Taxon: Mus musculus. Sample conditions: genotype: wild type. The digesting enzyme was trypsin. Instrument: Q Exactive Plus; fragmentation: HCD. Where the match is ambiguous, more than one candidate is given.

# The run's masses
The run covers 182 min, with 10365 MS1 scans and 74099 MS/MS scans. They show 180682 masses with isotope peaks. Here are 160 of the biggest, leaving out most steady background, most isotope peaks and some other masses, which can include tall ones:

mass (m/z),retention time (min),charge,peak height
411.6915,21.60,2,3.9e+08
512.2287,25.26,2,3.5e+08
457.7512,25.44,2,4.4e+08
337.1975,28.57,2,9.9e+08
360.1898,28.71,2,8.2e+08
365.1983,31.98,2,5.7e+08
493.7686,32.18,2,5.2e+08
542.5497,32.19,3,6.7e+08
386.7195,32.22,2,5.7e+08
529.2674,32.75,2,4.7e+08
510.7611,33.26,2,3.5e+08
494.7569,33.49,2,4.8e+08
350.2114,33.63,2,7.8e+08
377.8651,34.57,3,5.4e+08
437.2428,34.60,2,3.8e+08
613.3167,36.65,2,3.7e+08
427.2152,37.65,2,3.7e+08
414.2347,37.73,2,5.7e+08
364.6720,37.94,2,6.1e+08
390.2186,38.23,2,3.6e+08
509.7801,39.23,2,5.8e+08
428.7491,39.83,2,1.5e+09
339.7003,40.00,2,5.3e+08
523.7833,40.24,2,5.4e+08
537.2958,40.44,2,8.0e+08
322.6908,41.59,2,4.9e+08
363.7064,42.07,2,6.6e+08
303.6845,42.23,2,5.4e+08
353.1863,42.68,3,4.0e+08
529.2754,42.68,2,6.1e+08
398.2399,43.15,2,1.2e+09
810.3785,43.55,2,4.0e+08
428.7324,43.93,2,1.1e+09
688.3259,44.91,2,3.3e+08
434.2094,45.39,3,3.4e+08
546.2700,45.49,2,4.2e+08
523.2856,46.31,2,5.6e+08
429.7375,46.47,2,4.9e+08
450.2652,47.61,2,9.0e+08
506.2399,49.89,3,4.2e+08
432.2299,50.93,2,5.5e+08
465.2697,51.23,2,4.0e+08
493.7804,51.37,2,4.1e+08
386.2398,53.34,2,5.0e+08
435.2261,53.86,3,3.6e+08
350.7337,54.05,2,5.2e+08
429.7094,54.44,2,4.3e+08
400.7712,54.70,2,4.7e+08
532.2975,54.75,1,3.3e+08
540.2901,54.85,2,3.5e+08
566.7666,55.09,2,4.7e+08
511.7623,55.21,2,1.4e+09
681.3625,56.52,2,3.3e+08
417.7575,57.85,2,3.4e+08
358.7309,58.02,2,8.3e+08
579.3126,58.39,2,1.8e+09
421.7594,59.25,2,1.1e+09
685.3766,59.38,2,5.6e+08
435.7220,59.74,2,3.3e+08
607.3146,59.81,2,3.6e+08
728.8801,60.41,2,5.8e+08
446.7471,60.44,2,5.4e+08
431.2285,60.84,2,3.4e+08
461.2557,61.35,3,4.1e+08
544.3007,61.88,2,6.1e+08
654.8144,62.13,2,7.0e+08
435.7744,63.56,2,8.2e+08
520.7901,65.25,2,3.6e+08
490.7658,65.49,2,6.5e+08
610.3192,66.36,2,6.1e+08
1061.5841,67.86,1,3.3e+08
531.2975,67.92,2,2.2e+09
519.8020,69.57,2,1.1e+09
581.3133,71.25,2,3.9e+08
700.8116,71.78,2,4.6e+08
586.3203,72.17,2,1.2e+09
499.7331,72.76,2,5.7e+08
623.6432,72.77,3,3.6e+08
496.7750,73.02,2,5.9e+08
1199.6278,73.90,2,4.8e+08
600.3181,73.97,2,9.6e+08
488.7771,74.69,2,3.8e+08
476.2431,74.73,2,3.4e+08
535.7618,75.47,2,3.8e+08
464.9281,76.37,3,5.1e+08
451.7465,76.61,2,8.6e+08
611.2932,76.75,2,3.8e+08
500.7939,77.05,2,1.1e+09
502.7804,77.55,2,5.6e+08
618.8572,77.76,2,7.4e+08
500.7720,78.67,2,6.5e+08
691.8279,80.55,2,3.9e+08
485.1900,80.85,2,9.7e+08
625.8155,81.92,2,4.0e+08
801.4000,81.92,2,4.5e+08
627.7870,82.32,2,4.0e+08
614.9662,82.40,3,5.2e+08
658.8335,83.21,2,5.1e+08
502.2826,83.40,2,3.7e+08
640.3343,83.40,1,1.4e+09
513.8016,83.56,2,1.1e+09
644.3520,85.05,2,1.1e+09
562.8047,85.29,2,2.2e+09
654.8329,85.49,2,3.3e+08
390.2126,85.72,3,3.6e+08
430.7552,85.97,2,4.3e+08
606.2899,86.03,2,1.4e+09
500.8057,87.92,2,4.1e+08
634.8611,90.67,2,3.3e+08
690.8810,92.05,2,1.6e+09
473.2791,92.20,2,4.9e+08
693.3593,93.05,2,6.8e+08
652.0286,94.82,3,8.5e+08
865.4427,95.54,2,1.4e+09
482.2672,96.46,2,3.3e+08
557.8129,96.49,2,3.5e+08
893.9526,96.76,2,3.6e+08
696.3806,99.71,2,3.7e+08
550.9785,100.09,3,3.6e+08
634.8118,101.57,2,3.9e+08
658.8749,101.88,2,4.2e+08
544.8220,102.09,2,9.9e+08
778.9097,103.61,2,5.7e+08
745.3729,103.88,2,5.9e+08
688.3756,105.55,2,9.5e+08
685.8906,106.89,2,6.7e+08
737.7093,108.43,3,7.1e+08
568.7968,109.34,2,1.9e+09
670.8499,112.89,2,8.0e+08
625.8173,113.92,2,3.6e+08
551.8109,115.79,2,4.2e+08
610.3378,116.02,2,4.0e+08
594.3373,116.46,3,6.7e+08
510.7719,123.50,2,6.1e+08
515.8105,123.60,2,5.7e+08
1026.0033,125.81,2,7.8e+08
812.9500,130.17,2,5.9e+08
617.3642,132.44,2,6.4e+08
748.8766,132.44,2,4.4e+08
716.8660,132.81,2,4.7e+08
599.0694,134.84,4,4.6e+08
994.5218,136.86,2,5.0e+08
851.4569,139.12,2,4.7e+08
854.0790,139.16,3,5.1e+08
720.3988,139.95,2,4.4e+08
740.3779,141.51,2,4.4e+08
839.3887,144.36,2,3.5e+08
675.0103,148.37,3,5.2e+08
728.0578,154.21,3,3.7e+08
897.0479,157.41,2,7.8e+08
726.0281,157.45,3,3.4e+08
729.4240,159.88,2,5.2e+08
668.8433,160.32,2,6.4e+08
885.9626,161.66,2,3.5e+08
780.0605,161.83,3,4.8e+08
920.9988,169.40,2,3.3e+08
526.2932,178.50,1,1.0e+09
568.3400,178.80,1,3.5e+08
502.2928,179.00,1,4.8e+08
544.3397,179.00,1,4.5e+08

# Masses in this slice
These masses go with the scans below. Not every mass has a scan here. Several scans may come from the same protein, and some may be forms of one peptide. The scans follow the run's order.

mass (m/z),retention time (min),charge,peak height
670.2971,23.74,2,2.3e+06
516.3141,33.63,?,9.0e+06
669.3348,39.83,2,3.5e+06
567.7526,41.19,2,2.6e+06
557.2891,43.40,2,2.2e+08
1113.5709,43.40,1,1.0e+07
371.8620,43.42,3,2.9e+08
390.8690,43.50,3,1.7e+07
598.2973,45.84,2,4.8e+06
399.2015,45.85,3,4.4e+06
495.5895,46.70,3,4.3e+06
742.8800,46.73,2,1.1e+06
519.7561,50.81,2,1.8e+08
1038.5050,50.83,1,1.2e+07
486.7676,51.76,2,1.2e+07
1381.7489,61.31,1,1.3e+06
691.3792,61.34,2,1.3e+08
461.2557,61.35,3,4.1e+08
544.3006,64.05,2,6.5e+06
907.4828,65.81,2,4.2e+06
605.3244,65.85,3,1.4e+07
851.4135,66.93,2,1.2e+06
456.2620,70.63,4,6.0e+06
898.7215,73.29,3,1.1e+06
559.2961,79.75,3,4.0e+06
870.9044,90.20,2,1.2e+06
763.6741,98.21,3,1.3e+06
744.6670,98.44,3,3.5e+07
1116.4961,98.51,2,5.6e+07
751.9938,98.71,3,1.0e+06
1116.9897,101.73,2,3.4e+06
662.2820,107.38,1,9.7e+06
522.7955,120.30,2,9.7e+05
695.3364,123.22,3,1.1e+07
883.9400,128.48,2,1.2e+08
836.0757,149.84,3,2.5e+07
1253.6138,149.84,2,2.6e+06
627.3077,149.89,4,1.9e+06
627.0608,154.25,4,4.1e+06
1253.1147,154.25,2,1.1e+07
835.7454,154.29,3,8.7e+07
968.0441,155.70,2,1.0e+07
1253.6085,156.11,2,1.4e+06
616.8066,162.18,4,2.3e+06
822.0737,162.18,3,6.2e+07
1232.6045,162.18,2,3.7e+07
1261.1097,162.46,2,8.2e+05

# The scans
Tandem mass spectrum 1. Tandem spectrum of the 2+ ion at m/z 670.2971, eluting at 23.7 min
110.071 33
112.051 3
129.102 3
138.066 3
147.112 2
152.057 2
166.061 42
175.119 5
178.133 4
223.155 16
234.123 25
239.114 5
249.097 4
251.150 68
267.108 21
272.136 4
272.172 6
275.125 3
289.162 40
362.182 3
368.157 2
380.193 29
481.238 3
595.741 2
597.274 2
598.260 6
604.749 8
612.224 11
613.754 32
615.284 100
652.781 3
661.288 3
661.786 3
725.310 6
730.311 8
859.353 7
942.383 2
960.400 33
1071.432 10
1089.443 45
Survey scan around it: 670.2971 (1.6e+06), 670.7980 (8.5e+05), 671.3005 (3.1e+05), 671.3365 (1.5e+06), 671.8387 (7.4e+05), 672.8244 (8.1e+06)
Peak assignments:
y1	175.12
y2	289.16
y5	615.28
y6	730.31
y7	859.35
y8	960.40
y9	1089.44
y10^2+	613.75
b2	251.15
b3	380.19
b4	481.24
b6	725.31
y2-17	272.14
y5-18	597.27
y5-17	598.26
y8-18	942.38
y9-18	1071.43
y10-18^2+	604.75
b3-18	362.18
a2	223.16
prec-18^2+	661.29
prec-17^2+	661.79
int(HE-28)	239.11
int(HE-18)	249.10
int(HE)	267.11
int(HET)	368.16
imm. H	110.07
Rank 1: IHETEDPNDNR
Confidence: 99%
Source protein: Sodium/potassium-transporting ATPase subunit alpha-3 (Atp1a3, Q6PIC6)

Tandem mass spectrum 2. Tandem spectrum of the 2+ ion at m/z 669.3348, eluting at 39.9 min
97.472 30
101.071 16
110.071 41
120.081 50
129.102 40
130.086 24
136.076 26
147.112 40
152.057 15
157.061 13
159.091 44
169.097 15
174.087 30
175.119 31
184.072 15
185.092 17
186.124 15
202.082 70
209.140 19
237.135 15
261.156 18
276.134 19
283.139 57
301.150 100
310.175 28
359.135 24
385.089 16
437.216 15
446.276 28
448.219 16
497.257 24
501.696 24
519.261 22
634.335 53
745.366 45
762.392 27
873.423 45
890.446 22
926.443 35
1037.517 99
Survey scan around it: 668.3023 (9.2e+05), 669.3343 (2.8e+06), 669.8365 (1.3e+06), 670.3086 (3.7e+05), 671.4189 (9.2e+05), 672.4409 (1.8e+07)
Peak assignments:
y1	147.11
y2	261.16
y3	446.28
y5	634.34
y6	762.39
y7	890.45
y8	1037.52
y8^2+	519.26
b2	202.08
b3	301.15
b4	448.22
y1-18	129.10
y1-17	130.09
y6-17	745.37
y7-17	873.42
y7-17^2+	437.22
b2-18	184.07
b3-18	283.14
a2	174.09
int(FQ)	276.13
imm. Q	101.07
imm. F	120.08
Rank 1: NSVFQQGMK[Carbamidomethyl]NK
Confidence: 75%
Alternatives: anything else, probability 25%
Source protein: Sodium/potassium-transporting ATPase subunit alpha-3 (Atp1a3, Q6PIC6) (or a close relative), if the peptide is right

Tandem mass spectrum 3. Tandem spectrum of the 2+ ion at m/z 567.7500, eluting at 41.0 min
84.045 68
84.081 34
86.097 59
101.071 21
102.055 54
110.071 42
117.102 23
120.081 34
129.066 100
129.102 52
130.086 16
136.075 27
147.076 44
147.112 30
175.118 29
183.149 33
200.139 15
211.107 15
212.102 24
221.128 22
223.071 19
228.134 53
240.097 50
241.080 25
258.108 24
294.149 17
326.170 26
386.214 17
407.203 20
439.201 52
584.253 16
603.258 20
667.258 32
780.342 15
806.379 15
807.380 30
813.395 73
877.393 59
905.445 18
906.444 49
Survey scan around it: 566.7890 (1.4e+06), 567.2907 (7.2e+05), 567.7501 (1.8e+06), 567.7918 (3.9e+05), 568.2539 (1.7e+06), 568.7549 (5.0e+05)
Peak assignments:
y1	147.11
y2	294.15
y5	667.26
y6	780.34
y7	877.39
y7^2+	439.20
b2	258.11
y1-18	129.10
y1-17	130.09
y5-64	603.26
y7-64	813.40
y7-64^2+	407.20
b2-18	240.10
b2-17	241.08
a1	102.06
int(PLD)	326.17
int(PLDEE)	584.25
imm. E-18	84.05
imm. K-17	84.08
imm. L/I	86.10
imm. Q	101.07
Rank 1: EQPLDEEM[Oxidation]K
Confidence: 90%
Source protein: Sodium/potassium-transporting ATPase subunit alpha-3 (Atp1a3, Q6PIC6)

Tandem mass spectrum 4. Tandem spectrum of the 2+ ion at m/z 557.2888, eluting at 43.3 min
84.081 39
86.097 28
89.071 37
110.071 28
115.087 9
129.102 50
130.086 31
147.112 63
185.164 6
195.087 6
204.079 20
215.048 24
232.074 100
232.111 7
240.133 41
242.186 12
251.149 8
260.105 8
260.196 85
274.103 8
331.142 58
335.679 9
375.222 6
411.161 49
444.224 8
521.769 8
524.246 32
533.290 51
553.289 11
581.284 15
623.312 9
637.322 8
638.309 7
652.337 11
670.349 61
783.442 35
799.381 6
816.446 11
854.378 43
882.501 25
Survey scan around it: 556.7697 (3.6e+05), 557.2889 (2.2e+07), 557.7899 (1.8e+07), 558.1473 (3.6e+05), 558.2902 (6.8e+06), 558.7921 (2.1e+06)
Peak assignments:
y1	147.11
y2	260.20
y3	375.22
y5	533.29
y6	670.35
y6^2+	335.68
y8	882.50
y9^2+	521.77
b2	232.07
b3	331.14
b4	444.22
b5	581.28
b6	638.31
b8	854.38
y1-18	129.10
y1-17	130.09
y2-18	242.19
y6-18	652.34
a2	204.08
a5	553.29
int(HG)	195.09
int(C[Carbamidomethyl]V-28)	232.11
int(IH)	251.15
int(C[Carbamidomethyl]V)	260.11
int(GTD)	274.10
int(HGTD)	411.16
imm. K-17	84.08
imm. L/I	86.10
imm. H	110.07
Rank 1: AC[Carbamidomethyl]VIHGTDLK
Confidence: 99%
Source protein: Sodium/potassium-transporting ATPase subunit alpha-3 (Atp1a3, Q6PIC6)

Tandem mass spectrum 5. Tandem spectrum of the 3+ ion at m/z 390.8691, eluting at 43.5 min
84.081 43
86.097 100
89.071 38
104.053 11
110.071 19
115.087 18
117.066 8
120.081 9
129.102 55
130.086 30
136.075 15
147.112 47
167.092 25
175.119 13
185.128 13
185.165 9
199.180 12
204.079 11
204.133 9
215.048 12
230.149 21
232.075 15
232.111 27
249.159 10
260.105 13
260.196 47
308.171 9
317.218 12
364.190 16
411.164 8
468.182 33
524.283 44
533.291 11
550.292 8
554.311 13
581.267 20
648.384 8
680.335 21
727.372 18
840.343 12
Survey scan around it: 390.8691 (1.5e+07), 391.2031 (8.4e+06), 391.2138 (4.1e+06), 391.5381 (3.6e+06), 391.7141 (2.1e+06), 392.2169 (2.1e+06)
Compared with scan 4, this peptide measures about 57.02 Da heavier. The peaks in common include that scan's b2, y1, y2 and y5. Shifted by that mass, divided by the ion's charge: scan 4's y6 to 727.37, y6^2+ to 364.19.
Peak assignments:
y1	147.11
y2	260.20
y5	533.29
y6	727.37
y6^2+	364.19
b2	232.08
y1-18	129.10
y1-17	130.09
a2	204.08
int(H[Carbamidomethyl]GTD)	468.18
imm. K-17	84.08
imm. L/I	86.10
imm. H	110.07
Rank 1: AC[Carbamidomethyl]VIH[Carbamidomethyl]GTDLK
Confidence: 70%
Alternatives: anything else, probability 30%
Source protein: Sodium/potassium-transporting ATPase subunit alpha-3 (Atp1a3, Q6PIC6), if the peptide is right

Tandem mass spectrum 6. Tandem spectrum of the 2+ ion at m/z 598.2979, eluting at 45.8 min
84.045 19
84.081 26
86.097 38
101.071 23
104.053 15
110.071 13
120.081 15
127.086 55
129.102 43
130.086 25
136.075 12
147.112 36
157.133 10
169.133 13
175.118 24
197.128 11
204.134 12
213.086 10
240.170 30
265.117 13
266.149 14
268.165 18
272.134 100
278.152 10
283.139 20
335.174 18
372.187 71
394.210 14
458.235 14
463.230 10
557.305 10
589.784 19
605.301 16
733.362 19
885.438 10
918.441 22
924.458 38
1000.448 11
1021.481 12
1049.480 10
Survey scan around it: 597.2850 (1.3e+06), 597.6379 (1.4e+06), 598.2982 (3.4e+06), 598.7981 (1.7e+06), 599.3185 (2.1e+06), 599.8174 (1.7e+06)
Peak assignments:
y1	147.11
y2	278.15
y3	335.17
y4	463.23
y8	924.46
b2	272.13
b4	458.24
b5	605.30
b6	733.36
b8	918.44
b9	1049.48
y1-18	129.10
y1-17	130.09
y9-18	1021.48
prec-17^2+	589.78
imm. Q-17	84.05
imm. K-17	84.08
imm. Q	101.07
imm. M	104.05
imm. F	120.08
Rank 1: RN[Deamidated]SVFQQGMK
Confidence: 99%
Source protein: Sodium/potassium-transporting ATPase subunit alpha-3 (Atp1a3, Q6PIC6) (or a close relative)

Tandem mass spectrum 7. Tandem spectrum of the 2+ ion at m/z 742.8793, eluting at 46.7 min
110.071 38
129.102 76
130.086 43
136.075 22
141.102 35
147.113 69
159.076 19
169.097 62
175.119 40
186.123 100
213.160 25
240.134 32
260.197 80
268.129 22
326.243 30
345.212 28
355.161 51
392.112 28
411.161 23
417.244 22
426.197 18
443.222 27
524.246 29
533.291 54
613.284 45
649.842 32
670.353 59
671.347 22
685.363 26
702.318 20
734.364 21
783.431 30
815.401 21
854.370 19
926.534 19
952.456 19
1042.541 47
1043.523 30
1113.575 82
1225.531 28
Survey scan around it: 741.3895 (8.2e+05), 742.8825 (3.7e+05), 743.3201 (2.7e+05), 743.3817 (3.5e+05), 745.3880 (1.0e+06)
Peak assignments: none made
Rank 1: no reliable match

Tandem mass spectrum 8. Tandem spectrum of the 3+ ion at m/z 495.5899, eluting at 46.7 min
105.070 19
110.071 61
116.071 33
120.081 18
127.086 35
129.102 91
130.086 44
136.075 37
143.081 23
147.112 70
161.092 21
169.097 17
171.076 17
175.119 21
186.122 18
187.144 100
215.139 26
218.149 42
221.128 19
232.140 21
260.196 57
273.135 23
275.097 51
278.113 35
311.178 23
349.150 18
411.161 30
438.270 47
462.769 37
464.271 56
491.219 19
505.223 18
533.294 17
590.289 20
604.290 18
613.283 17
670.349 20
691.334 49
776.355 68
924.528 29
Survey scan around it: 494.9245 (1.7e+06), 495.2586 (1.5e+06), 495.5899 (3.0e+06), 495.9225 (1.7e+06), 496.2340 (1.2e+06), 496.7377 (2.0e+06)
Peak assignments:
y1	147.11
y2	260.20
y5	533.29
y6	670.35
b11^2+	613.28
y1-18	129.10
y1-17	130.09
int(HGTD)	411.16
imm. H	110.07
Rank 1: DAK[Carbamidomethyl]AC[Carbamidomethyl]VIHGTDLK
Confidence: 15%
Alternatives: [Carbamidomethyl]-DAKAC[Carbamidomethyl]VIHGTDLK, probability 15%; anything else, probability 70%
Source protein: Sodium/potassium-transporting ATPase subunit alpha-3 (Atp1a3, Q6PIC6), if the peptide is right

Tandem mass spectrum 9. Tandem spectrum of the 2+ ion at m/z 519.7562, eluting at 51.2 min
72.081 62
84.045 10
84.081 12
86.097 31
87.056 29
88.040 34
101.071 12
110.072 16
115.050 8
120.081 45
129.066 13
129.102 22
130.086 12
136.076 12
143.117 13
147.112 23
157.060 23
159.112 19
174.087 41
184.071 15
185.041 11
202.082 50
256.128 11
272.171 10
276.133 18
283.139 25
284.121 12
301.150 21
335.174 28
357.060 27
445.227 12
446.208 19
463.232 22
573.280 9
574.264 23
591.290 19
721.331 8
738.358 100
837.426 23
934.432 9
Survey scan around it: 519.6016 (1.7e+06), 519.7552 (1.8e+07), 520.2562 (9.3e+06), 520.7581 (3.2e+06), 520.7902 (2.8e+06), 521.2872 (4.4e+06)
Against scan 6, the neutral mass is about 157.08 Da lighter. Recurring here: scan 6's y1, y3 and y4. Shifted by that mass: scan 6's b4 to 301.15 (b3 here).
Peak assignments:
y1	147.11
y3	335.17
y4	463.23
y5	591.29
y6	738.36
y7	837.43
b2	202.08
b3	301.15
y1-18	129.10
y1-17	130.09
y4-17	446.21
y5-17	574.26
y6-17	721.33
b2-18	184.07
b3-18	283.14
b3-17	284.12
a1	87.06
a2	174.09
int(FQ)	276.13
imm. V	72.08
imm. Q-17	84.05
imm. K-17	84.08
imm. Q	101.07
imm. F	120.08
Rank 1: NSVFQQGMK
Confidence: 99%
Source protein: Sodium/potassium-transporting ATPase subunit alpha-3 (Atp1a3, Q6PIC6) (or a close relative)

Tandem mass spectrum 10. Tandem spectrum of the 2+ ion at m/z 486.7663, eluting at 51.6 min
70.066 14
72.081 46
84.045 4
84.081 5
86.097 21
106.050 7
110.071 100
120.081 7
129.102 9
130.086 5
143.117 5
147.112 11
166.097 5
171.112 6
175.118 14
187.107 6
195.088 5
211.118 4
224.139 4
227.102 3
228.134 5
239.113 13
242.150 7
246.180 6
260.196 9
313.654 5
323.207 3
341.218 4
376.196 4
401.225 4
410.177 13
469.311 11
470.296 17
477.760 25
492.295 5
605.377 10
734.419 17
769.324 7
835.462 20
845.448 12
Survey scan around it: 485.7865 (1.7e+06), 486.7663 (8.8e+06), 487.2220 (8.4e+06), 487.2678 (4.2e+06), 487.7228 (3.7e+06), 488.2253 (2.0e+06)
Peak assignments:
y1	175.12
y4	492.30
y5	605.38
y6	734.42
y7	835.46
b2	239.11
y3-17	376.20
a2	211.12
prec-18^2+	477.76
imm. V	72.08
imm. E-18	84.05
imm. L/I	86.10
imm. H	110.07
imm. F	120.08
Rank 1: HTEIVFAR
Confidence: 99%
Source protein: Sodium/potassium-transporting ATPase subunit alpha-3 (Atp1a3, Q6PIC6) (or a close relative)

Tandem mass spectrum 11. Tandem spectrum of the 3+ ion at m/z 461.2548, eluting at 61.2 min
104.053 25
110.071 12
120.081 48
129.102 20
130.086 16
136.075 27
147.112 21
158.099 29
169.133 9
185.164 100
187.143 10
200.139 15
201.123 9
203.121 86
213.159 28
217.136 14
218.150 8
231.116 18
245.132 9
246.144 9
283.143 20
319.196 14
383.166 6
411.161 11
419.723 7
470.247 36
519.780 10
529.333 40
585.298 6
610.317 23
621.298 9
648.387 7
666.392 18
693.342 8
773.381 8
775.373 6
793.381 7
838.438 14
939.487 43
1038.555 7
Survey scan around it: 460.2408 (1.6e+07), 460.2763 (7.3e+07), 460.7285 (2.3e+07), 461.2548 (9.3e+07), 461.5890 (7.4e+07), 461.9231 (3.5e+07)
Peak assignments:
y1	147.11
y2	218.15
y3	319.20
y5	529.33
y6	666.39
y8	838.44
y8^2+	419.72
y9	939.49
y9^2+	470.25
y10	1038.56
y10^2+	519.78
y11^2+	585.30
b2	213.16
y1-18	129.10
y1-17	130.09
y2-18	200.14
y2-17	201.12
y6-18	648.39
a2	185.16
int(MV-28)	203.12
int(IM-28)	217.14
int(MV)	231.12
int(IM)	245.13
int(TGDH)	411.16
imm. M	104.05
imm. H	110.07
Rank 1: VIMVTGDHPITAK
Confidence: 99%
Source protein: Sodium/potassium-transporting ATPase subunit alpha-3 (Atp1a3, Q6PIC6) (or a close relative)

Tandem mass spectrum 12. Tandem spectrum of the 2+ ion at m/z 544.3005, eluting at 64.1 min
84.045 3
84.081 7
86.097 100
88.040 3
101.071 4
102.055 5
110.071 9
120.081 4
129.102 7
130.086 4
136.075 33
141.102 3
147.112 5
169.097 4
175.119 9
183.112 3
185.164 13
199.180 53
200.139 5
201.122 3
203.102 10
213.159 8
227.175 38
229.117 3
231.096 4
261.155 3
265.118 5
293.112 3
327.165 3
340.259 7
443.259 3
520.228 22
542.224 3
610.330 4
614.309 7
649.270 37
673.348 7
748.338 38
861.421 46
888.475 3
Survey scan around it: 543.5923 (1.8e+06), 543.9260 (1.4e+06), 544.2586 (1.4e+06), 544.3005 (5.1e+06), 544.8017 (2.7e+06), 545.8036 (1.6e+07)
Peak assignments:
y1	175.12
y4	520.23
y5	649.27
y6	748.34
y7	861.42
b2	227.18
b3	340.26
a2	199.18
int(IV-28)	185.16
int(VE-28)	201.12
int(IV)	213.16
int(VE)	229.12
imm. E-18	84.05
imm. L/I	86.10
imm. Q	101.07
imm. E	102.06
Rank 1: LIIVEGC[Carbamidomethyl]QR
Confidence: 99%
Source protein: Sodium/potassium-transporting ATPase subunit alpha-3 (Atp1a3, Q6PIC6) (or a close relative)

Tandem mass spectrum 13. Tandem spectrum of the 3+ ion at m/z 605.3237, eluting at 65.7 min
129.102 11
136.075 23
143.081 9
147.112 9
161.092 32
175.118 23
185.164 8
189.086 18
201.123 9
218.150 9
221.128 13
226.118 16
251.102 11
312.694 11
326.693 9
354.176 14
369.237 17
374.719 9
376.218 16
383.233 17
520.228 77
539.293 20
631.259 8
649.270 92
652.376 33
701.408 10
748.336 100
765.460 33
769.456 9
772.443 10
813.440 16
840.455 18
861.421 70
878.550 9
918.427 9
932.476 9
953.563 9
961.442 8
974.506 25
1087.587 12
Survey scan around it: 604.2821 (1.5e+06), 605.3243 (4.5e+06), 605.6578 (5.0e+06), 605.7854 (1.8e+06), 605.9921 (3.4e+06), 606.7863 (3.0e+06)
Against scan 12, this peptide measures about 726.36 Da heavier. Shared peaks include that scan's y1, y4, y5, y6 and y7.
Peak assignments:
y1	175.12
y4	520.23
y5	649.27
y6	748.34
y7	861.42
y8	974.51
y9	1087.59
y13^2+	813.44
b2	189.09
b7	840.46
y5-18	631.26
a2	161.09
int(PQ)	226.12
int(PQQ)	354.18
int(PQQK[Carbamidomethyl])	539.29
int(PQQK[Carbamidomethyl]L)	652.38
int(PQQK[Carbamidomethyl]LI)	765.46
Rank 1: TSPQQK[Carbamidomethyl]LIIVEGC[Carbamidomethyl]QR
Confidence: 70%
Alternatives: anything else, probability 30%
Source protein: Sodium/potassium-transporting ATPase subunit alpha-3 (Atp1a3, Q6PIC6) (or a close relative), if the peptide is right

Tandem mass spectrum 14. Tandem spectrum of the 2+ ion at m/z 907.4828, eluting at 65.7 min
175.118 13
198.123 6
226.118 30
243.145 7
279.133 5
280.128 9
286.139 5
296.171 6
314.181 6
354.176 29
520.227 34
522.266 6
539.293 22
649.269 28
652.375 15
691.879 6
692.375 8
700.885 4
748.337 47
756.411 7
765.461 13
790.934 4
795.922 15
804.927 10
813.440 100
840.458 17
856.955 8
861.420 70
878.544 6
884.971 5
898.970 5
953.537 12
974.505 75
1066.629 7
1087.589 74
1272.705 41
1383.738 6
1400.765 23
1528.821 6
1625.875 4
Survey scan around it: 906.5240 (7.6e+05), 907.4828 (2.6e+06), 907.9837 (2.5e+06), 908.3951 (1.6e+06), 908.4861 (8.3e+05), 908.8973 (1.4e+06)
Against scan 12, this peptide measures about 726.36 Da heavier. Shared peaks include scan 12's y1, y4, y5, y6 and y7. Moved by the same mass: scan 12's b2 to 953.54 (b8 here), b3 to 1066.63 (b9 here).
Peak assignments:
y1	175.12
y4	520.23
y5	649.27
y6	748.34
y7	861.42
y8	974.51
y9	1087.59
y10	1272.71
y11	1400.77
y11^2+	700.89
y12	1528.82
y13	1625.88
y13^2+	813.44
y14^2+	856.96
b3	286.14
b7	840.46
b8	953.54
b9	1066.63
y11-17	1383.74
y11-18^2+	691.88
y11-17^2+	692.38
y13-17^2+	804.93
prec-17^2+	898.97
int(PQ-28)	198.12
int(PQ)	226.12
int(QK[Carbamidomethyl])	314.18
int(PQQ)	354.18
int(PQQK[Carbamidomethyl])	539.29
int(PQQK[Carbamidomethyl]L)	652.38
int(PQQK[Carbamidomethyl]LI)	765.46
Rank 1: TSPQQK[Carbamidomethyl]LIIVEGC[Carbamidomethyl]QR
Confidence: 90%
Source protein: Sodium/potassium-transporting ATPase subunit alpha-3 (Atp1a3, Q6PIC6) (or a close relative)

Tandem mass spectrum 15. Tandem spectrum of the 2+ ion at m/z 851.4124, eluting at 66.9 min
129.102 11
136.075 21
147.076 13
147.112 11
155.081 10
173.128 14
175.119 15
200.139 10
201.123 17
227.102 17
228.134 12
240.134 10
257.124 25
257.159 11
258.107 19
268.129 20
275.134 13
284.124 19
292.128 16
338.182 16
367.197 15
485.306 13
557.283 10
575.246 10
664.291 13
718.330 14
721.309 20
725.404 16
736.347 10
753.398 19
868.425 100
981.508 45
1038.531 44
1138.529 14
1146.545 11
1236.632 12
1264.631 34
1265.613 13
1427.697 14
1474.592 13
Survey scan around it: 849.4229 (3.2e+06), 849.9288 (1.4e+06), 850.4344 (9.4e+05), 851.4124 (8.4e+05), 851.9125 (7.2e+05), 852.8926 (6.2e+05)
Peak assignments:
y1	147.08
y2	275.13
y5	664.29
y6	721.31
b6	557.28
b8	753.40
b9	868.43
b10	981.51
b11	1038.53
b13	1264.63
b14	1427.70
y2-18	257.12
y2-17	258.11
a8	725.40
a13	1236.63
int(GP)	155.08
int(PE)	227.10
int(GPE)	284.12
int(YQ)	292.13
imm. Y	136.08
Rank 1: RQASGGPVDIGPEYQQ
Confidence: 99%
Source protein: ATP synthase peripheral stalk subunit F6, mitochondrial (Atp5pf, P97450)

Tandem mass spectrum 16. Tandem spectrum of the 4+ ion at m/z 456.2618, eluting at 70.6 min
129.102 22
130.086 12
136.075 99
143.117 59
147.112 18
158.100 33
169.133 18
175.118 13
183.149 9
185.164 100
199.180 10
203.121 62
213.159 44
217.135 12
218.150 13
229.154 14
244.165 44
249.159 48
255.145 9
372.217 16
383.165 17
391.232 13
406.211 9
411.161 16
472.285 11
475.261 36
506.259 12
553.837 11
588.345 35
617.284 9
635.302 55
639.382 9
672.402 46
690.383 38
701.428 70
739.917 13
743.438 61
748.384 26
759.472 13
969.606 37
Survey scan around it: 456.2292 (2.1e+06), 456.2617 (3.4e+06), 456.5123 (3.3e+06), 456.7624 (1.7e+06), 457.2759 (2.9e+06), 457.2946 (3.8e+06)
Relative to scan 11, the neutral mass is about 440.28 Da heavier. Shared peaks include that scan's b2, y1 and y2. Shifted by that mass, divided by the ion's charge: scan 11's y3 to 759.47 (y7 here), y5 to 969.61 (y9 here), y9^2+ to 690.38 (y13^2+ here), y10^2+ to 739.92 (y14^2+ here).
Peak assignments:
y1	147.11
y2	218.15
y7	759.47
y9	969.61
y10^2+	553.84
y13^2+	690.38
y14^2+	739.92
b2	213.16
y1-18	129.10
y1-17	130.09
a2	185.16
int(TGDH)	411.16
int(PITAK[Carbamidomethyl]A)	639.38
Rank 1: VIMVTGDHPITAK[Carbamidomethyl]AIAK
Confidence: 70%
Alternatives: anything else, probability 30%
Source protein: Sodium/potassium-transporting ATPase subunit alpha-3 (Atp1a3, Q6PIC6) (or a close relative), if the peptide is right

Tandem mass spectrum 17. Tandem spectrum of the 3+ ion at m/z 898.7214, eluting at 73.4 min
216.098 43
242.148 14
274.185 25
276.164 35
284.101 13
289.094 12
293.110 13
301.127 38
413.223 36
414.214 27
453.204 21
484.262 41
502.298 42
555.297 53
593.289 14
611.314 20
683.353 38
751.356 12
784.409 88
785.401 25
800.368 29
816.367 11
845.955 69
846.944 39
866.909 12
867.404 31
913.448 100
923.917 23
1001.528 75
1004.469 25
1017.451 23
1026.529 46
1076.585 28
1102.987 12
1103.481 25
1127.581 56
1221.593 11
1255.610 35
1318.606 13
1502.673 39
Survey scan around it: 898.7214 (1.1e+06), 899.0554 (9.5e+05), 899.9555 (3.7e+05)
Peak assignments:
y2	276.16
y3	413.22
y4	484.26
y5	555.30
y6	683.35
y7	784.41
y8	913.45
y9	1026.53
y10	1127.58
y13	1502.67
y14^2+	816.37
y15^2+	866.91
y16^2+	923.92
y19^2+	1102.99
int(TN)	216.10
int(C[Carbamidomethyl]Q)	289.09
int(WN)	301.13
y15^2+ M+1	867.40
y19^2+ M+1	1103.48
Rank 1: ADTNSGDWNTESC[Carbamidomethyl]QTLETQAAHTR isolated at M+1
Confidence: 85%
Alternatives: ADTNSGDWN[Deamidated]TESC[Carbamidomethyl]QTLETQAAHTR, probability 10%
Source protein: Adhesion G protein-coupled receptor B2 (Adgrb2, Q8CGM1)

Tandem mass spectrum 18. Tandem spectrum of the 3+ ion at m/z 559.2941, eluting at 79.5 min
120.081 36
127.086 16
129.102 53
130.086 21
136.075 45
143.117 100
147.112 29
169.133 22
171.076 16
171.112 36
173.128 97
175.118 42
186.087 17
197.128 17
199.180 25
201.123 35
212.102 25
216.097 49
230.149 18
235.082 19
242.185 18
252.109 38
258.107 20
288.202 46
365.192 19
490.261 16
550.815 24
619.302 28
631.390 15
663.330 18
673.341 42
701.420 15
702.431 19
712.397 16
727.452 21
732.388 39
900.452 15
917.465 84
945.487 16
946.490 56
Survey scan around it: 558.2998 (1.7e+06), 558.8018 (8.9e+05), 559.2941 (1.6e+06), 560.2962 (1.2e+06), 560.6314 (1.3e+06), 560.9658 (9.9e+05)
Peak assignments:
y1	147.11
y7	663.33
b7	712.40
b9	900.45
y1-18	129.10
y1-17	130.09
b2-18^2+	120.08
Rank 1: K[Carbamidomethyl]ADIGVAMGIAGSDVSK
Confidence: 20%
Alternatives: KAD[Carbamidomethyl]IGVAMGIAGSDVSK, probability 10%; [Carbamidomethyl]-KADIGVAMGIAGSDVSK, probability 5%; anything else, probability 65%
Source protein: Sodium/potassium-transporting ATPase subunit alpha-3 (Atp1a3, Q6PIC6), if the peptide is right

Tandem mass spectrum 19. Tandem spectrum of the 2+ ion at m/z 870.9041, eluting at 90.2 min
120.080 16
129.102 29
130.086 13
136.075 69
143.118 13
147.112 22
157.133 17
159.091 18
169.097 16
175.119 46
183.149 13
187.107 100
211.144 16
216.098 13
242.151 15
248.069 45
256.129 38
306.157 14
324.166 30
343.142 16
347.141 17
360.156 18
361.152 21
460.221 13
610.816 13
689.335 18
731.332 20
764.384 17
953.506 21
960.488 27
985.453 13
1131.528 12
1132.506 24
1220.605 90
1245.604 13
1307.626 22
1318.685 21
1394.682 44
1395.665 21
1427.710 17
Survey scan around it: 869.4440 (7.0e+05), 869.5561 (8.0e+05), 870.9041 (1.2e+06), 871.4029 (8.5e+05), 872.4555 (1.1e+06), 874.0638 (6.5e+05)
Peak assignments:
y1	175.12
y6	689.34
y9	960.49
y11	1220.61
y11^2+	610.82
y12	1307.63
y13	1394.68
b2	248.07
b3	347.14
int(LC[Carbamidomethyl]S-18)	343.14
int(LC[Carbamidomethyl]S)	361.15
imm. Y	136.08
Rank 1: SC[Carbamidomethyl]VSSPYGTLC[Carbamidomethyl]SGPLR
Confidence: 90%
Source protein: Adhesion G protein-coupled receptor B2 (Adgrb2, Q8CGM1)

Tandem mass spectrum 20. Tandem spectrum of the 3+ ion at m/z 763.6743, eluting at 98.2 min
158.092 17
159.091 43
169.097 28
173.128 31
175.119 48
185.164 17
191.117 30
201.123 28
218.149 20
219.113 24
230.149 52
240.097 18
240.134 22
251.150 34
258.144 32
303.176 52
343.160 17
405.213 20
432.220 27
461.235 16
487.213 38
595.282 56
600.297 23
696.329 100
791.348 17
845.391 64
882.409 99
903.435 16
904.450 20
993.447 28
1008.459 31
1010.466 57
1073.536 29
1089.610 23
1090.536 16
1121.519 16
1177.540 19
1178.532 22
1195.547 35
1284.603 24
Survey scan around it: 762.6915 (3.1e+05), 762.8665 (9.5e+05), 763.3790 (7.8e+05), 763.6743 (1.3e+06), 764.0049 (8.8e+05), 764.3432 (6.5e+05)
Peak assignments:
y1	175.12
y2	303.18
y3	432.22
y4	595.28
y5	696.33
y6	882.41
y7	1010.47
y9	1195.55
b2	258.14
b4	487.21
b5	600.30
y1-17	158.09
y7-17	993.45
y9-18	1177.54
b2-18	240.13
a2	230.15
int(NDL)	343.16
imm. W	159.09
Rank 1: [Carbamidomethyl]-TVNDLEDSYGQQWTYEQR
Confidence: 70%
Alternatives: anything else, probability 30%
Source protein: Sodium/potassium-transporting ATPase subunit alpha-3 (Atp1a3, Q6PIC6), if the peptide is right

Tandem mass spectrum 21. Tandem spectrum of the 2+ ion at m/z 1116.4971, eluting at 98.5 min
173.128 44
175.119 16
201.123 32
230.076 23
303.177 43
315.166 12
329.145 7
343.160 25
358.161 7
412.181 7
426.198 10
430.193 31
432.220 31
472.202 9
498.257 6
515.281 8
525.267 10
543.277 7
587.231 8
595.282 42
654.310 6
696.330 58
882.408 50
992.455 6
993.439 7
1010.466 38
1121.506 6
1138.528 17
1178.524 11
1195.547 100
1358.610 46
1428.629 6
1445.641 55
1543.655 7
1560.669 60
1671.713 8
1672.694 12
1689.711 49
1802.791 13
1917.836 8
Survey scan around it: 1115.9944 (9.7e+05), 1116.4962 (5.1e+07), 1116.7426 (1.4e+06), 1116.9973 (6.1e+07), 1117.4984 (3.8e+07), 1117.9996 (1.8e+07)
Peak assignments:
y1	175.12
y2	303.18
y3	432.22
y4	595.28
y5	696.33
y6	882.41
y7	1010.47
y8	1138.53
y9	1195.55
y10	1358.61
y11	1445.64
y12	1560.67
y13	1689.71
y14	1802.79
y15	1917.84
b2	201.12
b3	315.17
b4	430.19
b5	543.28
y7-18	992.46
y7-17	993.44
y8-17	1121.51
y9-17	1178.52
y12-17	1543.66
y13-18	1671.71
y13-17	1672.69
b4-18	412.18
b5-18	525.27
b6-18	654.31
a2	173.13
a5	515.28
int(ND)	230.08
int(VND)	329.15
int(NDL)	343.16
int(DLE)	358.16
int(NDLE)	472.20
Rank 1: TVNDLEDSYGQQWTYEQR
Confidence: 99%
Source protein: Sodium/potassium-transporting ATPase subunit alpha-3 (Atp1a3, Q6PIC6)

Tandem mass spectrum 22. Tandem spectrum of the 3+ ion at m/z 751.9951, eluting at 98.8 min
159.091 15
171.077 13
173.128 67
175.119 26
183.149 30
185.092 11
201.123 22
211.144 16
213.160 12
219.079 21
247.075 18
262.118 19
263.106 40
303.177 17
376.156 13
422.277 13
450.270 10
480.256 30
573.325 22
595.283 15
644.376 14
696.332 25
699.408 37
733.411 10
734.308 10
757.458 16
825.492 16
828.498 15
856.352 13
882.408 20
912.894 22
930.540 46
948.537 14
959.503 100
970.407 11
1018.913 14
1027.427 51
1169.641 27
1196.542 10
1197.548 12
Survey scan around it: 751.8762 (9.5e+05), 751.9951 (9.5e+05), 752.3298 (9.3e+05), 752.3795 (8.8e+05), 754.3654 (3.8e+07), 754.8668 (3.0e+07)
Relative to scan 21, this peptide measures about 21.98 Da heavier. Recurring here: that scan's b2, y1, y2, y4, y5 and y6.
Peak assignments:
y1	175.12
y2	303.18
y4	595.28
y5	696.33
y6	882.41
y13^2+	856.35
y14^2+	912.89
y15^2+	970.41
y16^2+	1027.43
b2	201.12
y16-17^2+	1018.91
a2	173.13
imm. W	159.09
Rank 1: TVNDLEDSYGQQWTYEQR with a sodium ion in place of a proton (+21.982 Da); the site is not settled
Confidence: 90%
Source protein: Sodium/potassium-transporting ATPase subunit alpha-3 (Atp1a3, Q6PIC6)

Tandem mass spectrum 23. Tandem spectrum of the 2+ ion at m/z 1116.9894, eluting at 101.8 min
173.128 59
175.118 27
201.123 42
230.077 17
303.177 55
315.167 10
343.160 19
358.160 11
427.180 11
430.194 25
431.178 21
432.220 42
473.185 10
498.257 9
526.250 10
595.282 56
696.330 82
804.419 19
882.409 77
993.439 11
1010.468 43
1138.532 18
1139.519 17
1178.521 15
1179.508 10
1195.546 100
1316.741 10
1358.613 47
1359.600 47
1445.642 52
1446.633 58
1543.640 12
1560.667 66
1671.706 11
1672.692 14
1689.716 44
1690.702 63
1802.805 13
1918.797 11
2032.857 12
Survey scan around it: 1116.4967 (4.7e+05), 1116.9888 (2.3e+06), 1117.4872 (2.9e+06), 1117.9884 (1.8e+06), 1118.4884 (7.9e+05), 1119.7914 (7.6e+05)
Compared with scan 21, the neutral mass is about 0.98 Da heavier. Recurring here: scan 21's y7, y8, y9, y10, y11, y12, y13 and y14. Shifted by that mass: that scan's b4 to 431.18.
Peak assignments:
y1	175.12
y2	303.18
y3	432.22
y4	595.28
y5	696.33
y6	882.41
y7	1010.47
y8	1138.53
y9	1195.55
y10	1358.61
y11	1445.64
y12	1560.67
y13	1689.72
y14	1802.81
y16	2032.86
b2	201.12
b4	431.18
y7-17	993.44
y9-17	1178.52
y12-17	1543.64
y13-18	1671.71
y13-17	1672.69
b5-18	526.25
a2	173.13
int(DLE)	358.16
int(N[Deamidated]DLE)	473.19
y11 M+1	1446.63
Rank 1: TVN[Deamidated]DLEDSYGQQWTYEQR
Confidence: 75%
Alternatives: TVNDLEDSYGQQWTYEQR isolated at M+1, probability 10%; anything else, probability 15%
Source protein: Sodium/potassium-transporting ATPase subunit alpha-3 (Atp1a3, Q6PIC6)

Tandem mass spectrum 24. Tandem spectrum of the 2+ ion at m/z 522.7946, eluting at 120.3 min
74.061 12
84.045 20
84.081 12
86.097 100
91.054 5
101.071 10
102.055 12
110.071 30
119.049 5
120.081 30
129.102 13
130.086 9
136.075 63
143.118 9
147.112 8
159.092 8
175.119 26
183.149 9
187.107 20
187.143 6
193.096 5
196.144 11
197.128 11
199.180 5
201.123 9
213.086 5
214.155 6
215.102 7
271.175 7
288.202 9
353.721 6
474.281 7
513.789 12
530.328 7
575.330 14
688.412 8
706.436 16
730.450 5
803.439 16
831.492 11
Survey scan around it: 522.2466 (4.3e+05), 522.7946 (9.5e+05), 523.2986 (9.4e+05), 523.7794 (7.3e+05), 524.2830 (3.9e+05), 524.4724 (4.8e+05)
Peak assignments:
y1	175.12
y2	288.20
y3	474.28
y4	575.33
y5	688.41
y6	803.44
y2-17	271.18
a1	101.07
a2	214.16
prec-18^2+	513.79
imm. T	74.06
imm. Q-17	84.05
imm. L/I	86.10
imm. W	159.09
Rank 1: QLDLTWIR
Confidence: 99%
Source protein: Adhesion G protein-coupled receptor B2 (Adgrb2, Q8CGM1)

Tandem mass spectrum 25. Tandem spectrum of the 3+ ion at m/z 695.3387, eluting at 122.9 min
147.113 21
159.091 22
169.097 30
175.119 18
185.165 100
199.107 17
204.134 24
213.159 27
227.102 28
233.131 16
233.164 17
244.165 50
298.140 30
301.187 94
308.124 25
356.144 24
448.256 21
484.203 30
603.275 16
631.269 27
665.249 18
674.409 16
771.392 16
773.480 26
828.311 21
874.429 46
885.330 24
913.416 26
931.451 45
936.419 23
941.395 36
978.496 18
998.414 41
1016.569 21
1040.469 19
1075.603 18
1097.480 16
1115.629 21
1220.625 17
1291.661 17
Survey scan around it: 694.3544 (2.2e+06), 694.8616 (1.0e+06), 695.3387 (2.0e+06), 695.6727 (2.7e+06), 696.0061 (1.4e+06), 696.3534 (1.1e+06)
Peak assignments:
y1	204.13
y2	301.19
y3	448.26
y7	931.45
y14^2+	936.42
b2	213.16
b8	1040.47
a2	185.17
int(PEE)	356.14
int(PEEQ)	484.20
int(PEEQF)	631.27
Rank 1: VLGFC[Carbamidomethyl]HYYLPEEQFPK[Carbamidomethyl]
Confidence: 30%
Alternatives: VLGFC[Carbamidomethyl]H[Carbamidomethyl]YYLPEEQFPK, probability 5%; anything else, probability 65%
Source protein: Sodium/potassium-transporting ATPase subunit alpha-3 (Atp1a3, Q6PIC6), if the peptide is right

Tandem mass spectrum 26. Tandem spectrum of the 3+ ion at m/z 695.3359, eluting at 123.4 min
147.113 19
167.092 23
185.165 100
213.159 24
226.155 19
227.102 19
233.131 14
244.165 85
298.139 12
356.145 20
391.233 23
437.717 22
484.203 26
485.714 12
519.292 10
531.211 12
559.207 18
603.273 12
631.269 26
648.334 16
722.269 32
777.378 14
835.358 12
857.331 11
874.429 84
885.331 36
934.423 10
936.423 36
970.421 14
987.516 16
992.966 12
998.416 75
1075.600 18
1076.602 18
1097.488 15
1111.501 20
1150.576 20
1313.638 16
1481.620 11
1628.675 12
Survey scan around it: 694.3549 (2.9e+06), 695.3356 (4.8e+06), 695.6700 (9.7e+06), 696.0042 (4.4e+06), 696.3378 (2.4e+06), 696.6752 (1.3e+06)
Peak assignments:
y1	147.11
y2	244.17
y3	391.23
y4	519.29
y5	648.33
y6	777.38
y7	874.43
y7^2+	437.72
y8	987.52
y9	1150.58
y10	1313.64
y14^2+	936.42
y15^2+	992.97
b2	213.16
b7	934.42
b8	1097.49
y2-18	226.16
a2	185.17
int(PE)	227.10
int(PEE)	356.15
int(PEEQ)	484.20
int(GFC[Carbamidomethyl]H[Carbamidomethyl])	559.21
int(PEEQF)	631.27
Rank 1: VLGFC[Carbamidomethyl]H[Carbamidomethyl]YYLPEEQFPK
Confidence: 70%
Alternatives: anything else, probability 30%
Source protein: Sodium/potassium-transporting ATPase subunit alpha-3 (Atp1a3, Q6PIC6), if the peptide is right

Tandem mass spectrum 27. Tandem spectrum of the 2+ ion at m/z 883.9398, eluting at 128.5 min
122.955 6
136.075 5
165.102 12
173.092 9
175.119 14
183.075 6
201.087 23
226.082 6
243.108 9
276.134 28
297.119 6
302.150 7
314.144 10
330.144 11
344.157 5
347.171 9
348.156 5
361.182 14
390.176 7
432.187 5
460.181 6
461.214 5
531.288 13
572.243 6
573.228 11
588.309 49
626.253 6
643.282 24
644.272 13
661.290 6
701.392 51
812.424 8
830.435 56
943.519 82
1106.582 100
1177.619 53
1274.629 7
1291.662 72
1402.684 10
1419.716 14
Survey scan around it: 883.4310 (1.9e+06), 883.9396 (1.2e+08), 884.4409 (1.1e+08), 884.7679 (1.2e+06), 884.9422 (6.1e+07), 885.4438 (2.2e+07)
Peak assignments:
y1	175.12
y3	361.18
y5	531.29
y6	588.31
y7	701.39
y8	830.44
y9	943.52
y10	1106.58
y11	1177.62
y12	1291.66
y13	1419.72
b2	201.09
b3	348.16
b6	661.29
y3-17	344.16
y8-18	812.42
y12-17	1274.63
y13-17	1402.68
b2-18	183.08
b3-18	330.14
b5-18	572.24
b5-17	573.23
b6-18	643.28
b6-17	644.27
a2	173.09
int(QN)	243.11
int(FQ)	276.13
int(QNA)	314.14
int(AFQ)	347.17
int(FQN)	390.18
int(AFQN)	461.21
imm. Y	136.08
Rank 1: EAFQNAYLELGGLGER
Confidence: 99%
Source protein: Sodium/potassium-transporting ATPase subunit alpha-3 (Atp1a3, Q6PIC6)

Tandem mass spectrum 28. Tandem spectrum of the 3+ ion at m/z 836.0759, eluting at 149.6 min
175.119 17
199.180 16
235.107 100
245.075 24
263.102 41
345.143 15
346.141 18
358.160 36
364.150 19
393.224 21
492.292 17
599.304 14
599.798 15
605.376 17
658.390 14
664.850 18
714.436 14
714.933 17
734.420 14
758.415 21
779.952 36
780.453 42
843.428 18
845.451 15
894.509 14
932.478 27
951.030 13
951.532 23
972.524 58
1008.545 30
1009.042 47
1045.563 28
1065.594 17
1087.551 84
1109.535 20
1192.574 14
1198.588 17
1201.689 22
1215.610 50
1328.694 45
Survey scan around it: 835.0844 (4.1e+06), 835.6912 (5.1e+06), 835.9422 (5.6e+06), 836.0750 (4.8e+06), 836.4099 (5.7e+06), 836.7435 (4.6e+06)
Relative to scan 10, the neutral mass is about 1533.69 Da heavier. Shared peaks include that scan's y1, y4, y5 and y6.
Peak assignments:
y1	175.12
y3	393.22
y4	492.29
y5	605.38
y6	734.42
y8	972.52
y9	1087.55
y10	1215.61
y11	1328.69
y11^2+	664.85
y14^2+	843.43
b2	263.10
b3	364.15
y10-17	1198.59
y10-18^2+	599.30
y10-17^2+	599.80
b3-18	346.14
a2	235.11
int(DE)	245.08
int(SEQ)	345.14
int(IDE)	358.16
Rank 1: DFTSEQIDEILQN[Deamidated]HTEIVFAR
Confidence: 98%
Source protein: Sodium/potassium-transporting ATPase subunit alpha-3 (Atp1a3, Q6PIC6)

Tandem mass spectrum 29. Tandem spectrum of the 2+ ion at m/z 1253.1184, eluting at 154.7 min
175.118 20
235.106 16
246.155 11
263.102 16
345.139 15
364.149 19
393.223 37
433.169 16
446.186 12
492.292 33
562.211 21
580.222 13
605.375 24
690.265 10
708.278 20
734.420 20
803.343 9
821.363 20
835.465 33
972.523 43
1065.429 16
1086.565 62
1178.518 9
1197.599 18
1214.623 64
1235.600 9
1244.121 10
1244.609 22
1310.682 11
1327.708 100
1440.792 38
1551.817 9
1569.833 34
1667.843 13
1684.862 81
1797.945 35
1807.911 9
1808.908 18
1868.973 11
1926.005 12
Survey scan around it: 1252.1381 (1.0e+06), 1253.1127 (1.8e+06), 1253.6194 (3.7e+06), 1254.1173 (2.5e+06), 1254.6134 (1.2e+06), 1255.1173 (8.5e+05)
Against scan 28, the neutral mass is about 0.98 Da lighter. Shared peaks include scan 28's b2, b3, y1, y3, y4, y5, y6 and y8. Moved by the same mass: scan 28's y9 to 1086.57, y10 to 1214.62, y11 to 1327.71.
Peak assignments:
y1	175.12
y2	246.16
y3	393.22
y4	492.29
y5	605.38
y6	734.42
y7	835.47
y8	972.52
y9	1086.57
y10	1214.62
y11	1327.71
y12	1440.79
y13	1569.83
y14	1684.86
y15	1797.95
y16	1926.01
b2	263.10
b3	364.15
b5	580.22
b6	708.28
b7	821.36
b9	1065.43
b10	1178.52
y10-17	1197.60
y11-17	1310.68
y13-18	1551.82
y14-17	1667.84
b4-18	433.17
b5-18	562.21
b6-18	690.27
a2	235.11
prec-17^2+	1244.61
int(SEQ)	345.14
int(TSEQ)	446.19
Rank 1: DFTSEQIDEILQNHTEIVFAR
Confidence: 99%
Source protein: Sodium/potassium-transporting ATPase subunit alpha-3 (Atp1a3, Q6PIC6)

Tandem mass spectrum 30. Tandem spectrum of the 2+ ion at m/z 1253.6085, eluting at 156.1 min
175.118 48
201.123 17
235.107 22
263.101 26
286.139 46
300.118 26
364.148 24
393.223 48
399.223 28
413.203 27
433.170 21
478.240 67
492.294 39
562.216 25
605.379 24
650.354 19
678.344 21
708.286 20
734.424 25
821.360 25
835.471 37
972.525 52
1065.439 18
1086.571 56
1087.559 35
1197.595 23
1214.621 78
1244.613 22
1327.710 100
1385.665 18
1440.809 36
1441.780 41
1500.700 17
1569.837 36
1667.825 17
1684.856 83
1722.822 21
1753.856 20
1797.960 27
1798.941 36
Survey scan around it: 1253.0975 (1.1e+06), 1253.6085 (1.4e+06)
Peak assignments:
y1	175.12
y3	393.22
y4	492.29
y5	605.38
y6	734.42
y7	835.47
y8	972.53
y9	1086.57
y10	1214.62
y11	1327.71
y12	1440.81
y13	1569.84
y14	1684.86
y15	1797.96
b2	263.10
b3	364.15
b6	708.29
b7	821.36
b9	1065.44
y10-17	1197.60
y14-17	1667.83
b4-18	433.17
b5-18	562.22
a2	235.11
prec-17^2+	1244.61
Rank 1: DFTSEQIDEILQNHTEIVFAR isolated at M+1
Confidence: 90%
Source protein: Sodium/potassium-transporting ATPase subunit alpha-3 (Atp1a3, Q6PIC6)

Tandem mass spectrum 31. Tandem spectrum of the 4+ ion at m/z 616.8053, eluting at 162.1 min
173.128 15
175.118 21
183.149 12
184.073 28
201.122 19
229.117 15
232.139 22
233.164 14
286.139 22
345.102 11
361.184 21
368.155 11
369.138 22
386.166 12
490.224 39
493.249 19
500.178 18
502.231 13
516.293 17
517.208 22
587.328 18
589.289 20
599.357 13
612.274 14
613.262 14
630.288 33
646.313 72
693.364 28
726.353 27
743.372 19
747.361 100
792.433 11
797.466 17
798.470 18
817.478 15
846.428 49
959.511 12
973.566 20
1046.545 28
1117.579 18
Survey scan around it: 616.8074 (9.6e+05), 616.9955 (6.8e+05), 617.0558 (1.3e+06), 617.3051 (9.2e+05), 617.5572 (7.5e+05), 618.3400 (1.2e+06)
Peak assignments:
y1	175.12
y2	232.14
y3	361.18
y4	490.22
y5	589.29
y6	646.31
y7	747.36
y8	846.43
y9	959.51
y10	1046.55
y11	1117.58
b4	386.17
b5	517.21
b6	630.29
b7	743.37
b4-18	368.16
b4-17	369.14
b5-17	500.18
b6-18	612.27
b6-17	613.26
int(SI-28)	173.13
int(SI)	201.12
int(LD)	229.12
int(GVE)	286.14
int(DDN)	345.10
Rank 1: QAADMILLDDNFASIVTGVEEGR
Confidence: 99%
Source protein: Sodium/potassium-transporting ATPase subunit alpha-3 (Atp1a3, Q6PIC6) (or a close relative)

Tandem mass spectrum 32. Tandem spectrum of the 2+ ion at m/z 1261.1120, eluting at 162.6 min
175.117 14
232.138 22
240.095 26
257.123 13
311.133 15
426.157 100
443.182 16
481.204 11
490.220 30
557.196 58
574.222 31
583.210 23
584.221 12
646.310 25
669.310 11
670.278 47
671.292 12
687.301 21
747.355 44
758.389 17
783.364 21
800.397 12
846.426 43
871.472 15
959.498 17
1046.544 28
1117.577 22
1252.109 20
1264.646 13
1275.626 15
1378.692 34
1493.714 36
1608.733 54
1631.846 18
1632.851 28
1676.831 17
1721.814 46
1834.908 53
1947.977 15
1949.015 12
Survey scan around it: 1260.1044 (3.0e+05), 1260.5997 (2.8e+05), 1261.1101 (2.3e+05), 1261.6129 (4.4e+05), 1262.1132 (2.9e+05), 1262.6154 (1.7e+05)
Peak assignments: none made
Rank 1: not identified

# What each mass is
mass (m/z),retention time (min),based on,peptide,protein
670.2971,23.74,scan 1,IHETEDPNDNR,Atp1a3
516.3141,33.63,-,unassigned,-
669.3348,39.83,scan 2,NSVFQQGMK[Carbamidomethyl]NK (uncertain),"Atp1a3 (or a close relative), if the peptide is right"
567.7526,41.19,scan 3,EQPLDEEM[Oxidation]K,Atp1a3
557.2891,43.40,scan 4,AC[Carbamidomethyl]VIHGTDLK,Atp1a3
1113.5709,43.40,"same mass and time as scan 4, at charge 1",AC[Carbamidomethyl]VIHGTDLK,Atp1a3
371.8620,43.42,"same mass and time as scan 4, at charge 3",AC[Carbamidomethyl]VIHGTDLK,Atp1a3
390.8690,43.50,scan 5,AC[Carbamidomethyl]VIH[Carbamidomethyl]GTDLK (uncertain),"Atp1a3, if the peptide is right"
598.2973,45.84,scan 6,RN[Deamidated]SVFQQGMK,Atp1a3 (or a close relative)
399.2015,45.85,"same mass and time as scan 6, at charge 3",RN[Deamidated]SVFQQGMK,Atp1a3 (or a close relative)
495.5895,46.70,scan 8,DAK[Carbamidomethyl]AC[Carbamidomethyl]VIHGTDLK (only a guess),"Atp1a3, if the peptide is right"
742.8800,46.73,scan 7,unassigned,-
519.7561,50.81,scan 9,NSVFQQGMK,Atp1a3 (or a close relative)
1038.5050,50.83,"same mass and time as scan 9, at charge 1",NSVFQQGMK,Atp1a3 (or a close relative)
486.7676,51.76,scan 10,HTEIVFAR,Atp1a3 (or a close relative)
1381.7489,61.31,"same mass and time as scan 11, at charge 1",VIMVTGDHPITAK,Atp1a3 (or a close relative)
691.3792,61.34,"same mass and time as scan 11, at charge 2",VIMVTGDHPITAK,Atp1a3 (or a close relative)
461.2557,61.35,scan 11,VIMVTGDHPITAK,Atp1a3 (or a close relative)
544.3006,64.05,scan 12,LIIVEGC[Carbamidomethyl]QR,Atp1a3 (or a close relative)
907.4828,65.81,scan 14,TSPQQK[Carbamidomethyl]LIIVEGC[Carbamidomethyl]QR,Atp1a3 (or a close relative)
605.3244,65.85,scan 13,TSPQQK[Carbamidomethyl]LIIVEGC[Carbamidomethyl]QR (uncertain),"Atp1a3 (or a close relative), if the peptide is right"
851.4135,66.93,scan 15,RQASGGPVDIGPEYQQ,Atp5pf
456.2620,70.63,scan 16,VIMVTGDHPITAK[Carbamidomethyl]AIAK (uncertain),"Atp1a3 (or a close relative), if the peptide is right"
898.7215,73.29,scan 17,ADTNSGDWNTESC[Carbamidomethyl]QTLETQAAHTR isolated at M+1,Adgrb2
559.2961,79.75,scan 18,K[Carbamidomethyl]ADIGVAMGIAGSDVSK (only a guess),"Atp1a3, if the peptide is right"
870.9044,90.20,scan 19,SC[Carbamidomethyl]VSSPYGTLC[Carbamidomethyl]SGPLR,Adgrb2
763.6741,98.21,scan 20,[Carbamidomethyl]-TVNDLEDSYGQQWTYEQR (uncertain),"Atp1a3, if the peptide is right"
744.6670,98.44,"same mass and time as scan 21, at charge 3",TVNDLEDSYGQQWTYEQR,Atp1a3
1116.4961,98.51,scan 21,TVNDLEDSYGQQWTYEQR,Atp1a3
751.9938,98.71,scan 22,"TVNDLEDSYGQQWTYEQR, carrying a sodium ion in place of a proton (+21.982 Da) at an undetermined site",Atp1a3
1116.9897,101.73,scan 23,TVN[Deamidated]DLEDSYGQQWTYEQR (uncertain),Atp1a3
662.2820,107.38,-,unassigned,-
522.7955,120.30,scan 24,QLDLTWIR,Adgrb2
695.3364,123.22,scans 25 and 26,VLGFC[Carbamidomethyl]H[Carbamidomethyl]YYLPEEQFPK (uncertain),"Atp1a3, if the peptide is right"
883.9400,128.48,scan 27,EAFQNAYLELGGLGER,Atp1a3
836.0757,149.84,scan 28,DFTSEQIDEILQN[Deamidated]HTEIVFAR,Atp1a3
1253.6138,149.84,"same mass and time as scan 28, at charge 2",DFTSEQIDEILQN[Deamidated]HTEIVFAR,Atp1a3
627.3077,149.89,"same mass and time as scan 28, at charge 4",DFTSEQIDEILQN[Deamidated]HTEIVFAR,Atp1a3
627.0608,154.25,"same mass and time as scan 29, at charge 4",DFTSEQIDEILQNHTEIVFAR,Atp1a3
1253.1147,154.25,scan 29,DFTSEQIDEILQNHTEIVFAR,Atp1a3
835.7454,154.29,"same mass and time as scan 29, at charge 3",DFTSEQIDEILQNHTEIVFAR,Atp1a3
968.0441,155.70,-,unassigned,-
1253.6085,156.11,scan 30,DFTSEQIDEILQNHTEIVFAR isolated at M+1,Atp1a3
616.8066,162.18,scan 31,QAADMILLDDNFASIVTGVEEGR,Atp1a3 (or a close relative)
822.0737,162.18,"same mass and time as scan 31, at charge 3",QAADMILLDDNFASIVTGVEEGR,Atp1a3 (or a close relative)
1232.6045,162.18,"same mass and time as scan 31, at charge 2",QAADMILLDDNFASIVTGVEEGR,Atp1a3 (or a close relative)
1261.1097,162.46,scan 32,unassigned,-

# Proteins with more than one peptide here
- Scans 1, 3, 4, 6, 9, 10, 11, 12, 14, 21, 22, 23, 27, 28, 29, 30 and 31: 13 peptides of Sodium/potassium-transporting ATPase subunit alpha-3 (Atp1a3, Q6PIC6). These scans cover residues 482-492, 517-541, 603-615, 652-697, 734-756, 884-901 and 931-940 of its 1013 residues. 7 of the peptides could also come from a close relative. Scans 2, 5, 8, 13, 16, 18, 20, 25 and 26 may belong here too.
- Scans 17, 19 and 24: 3 peptides of Adhesion G protein-coupled receptor B2 (Adgrb2, Q8CGM1). These scans cover residues 326-341, 876-899 and 1328-1335 of its 1561 residues.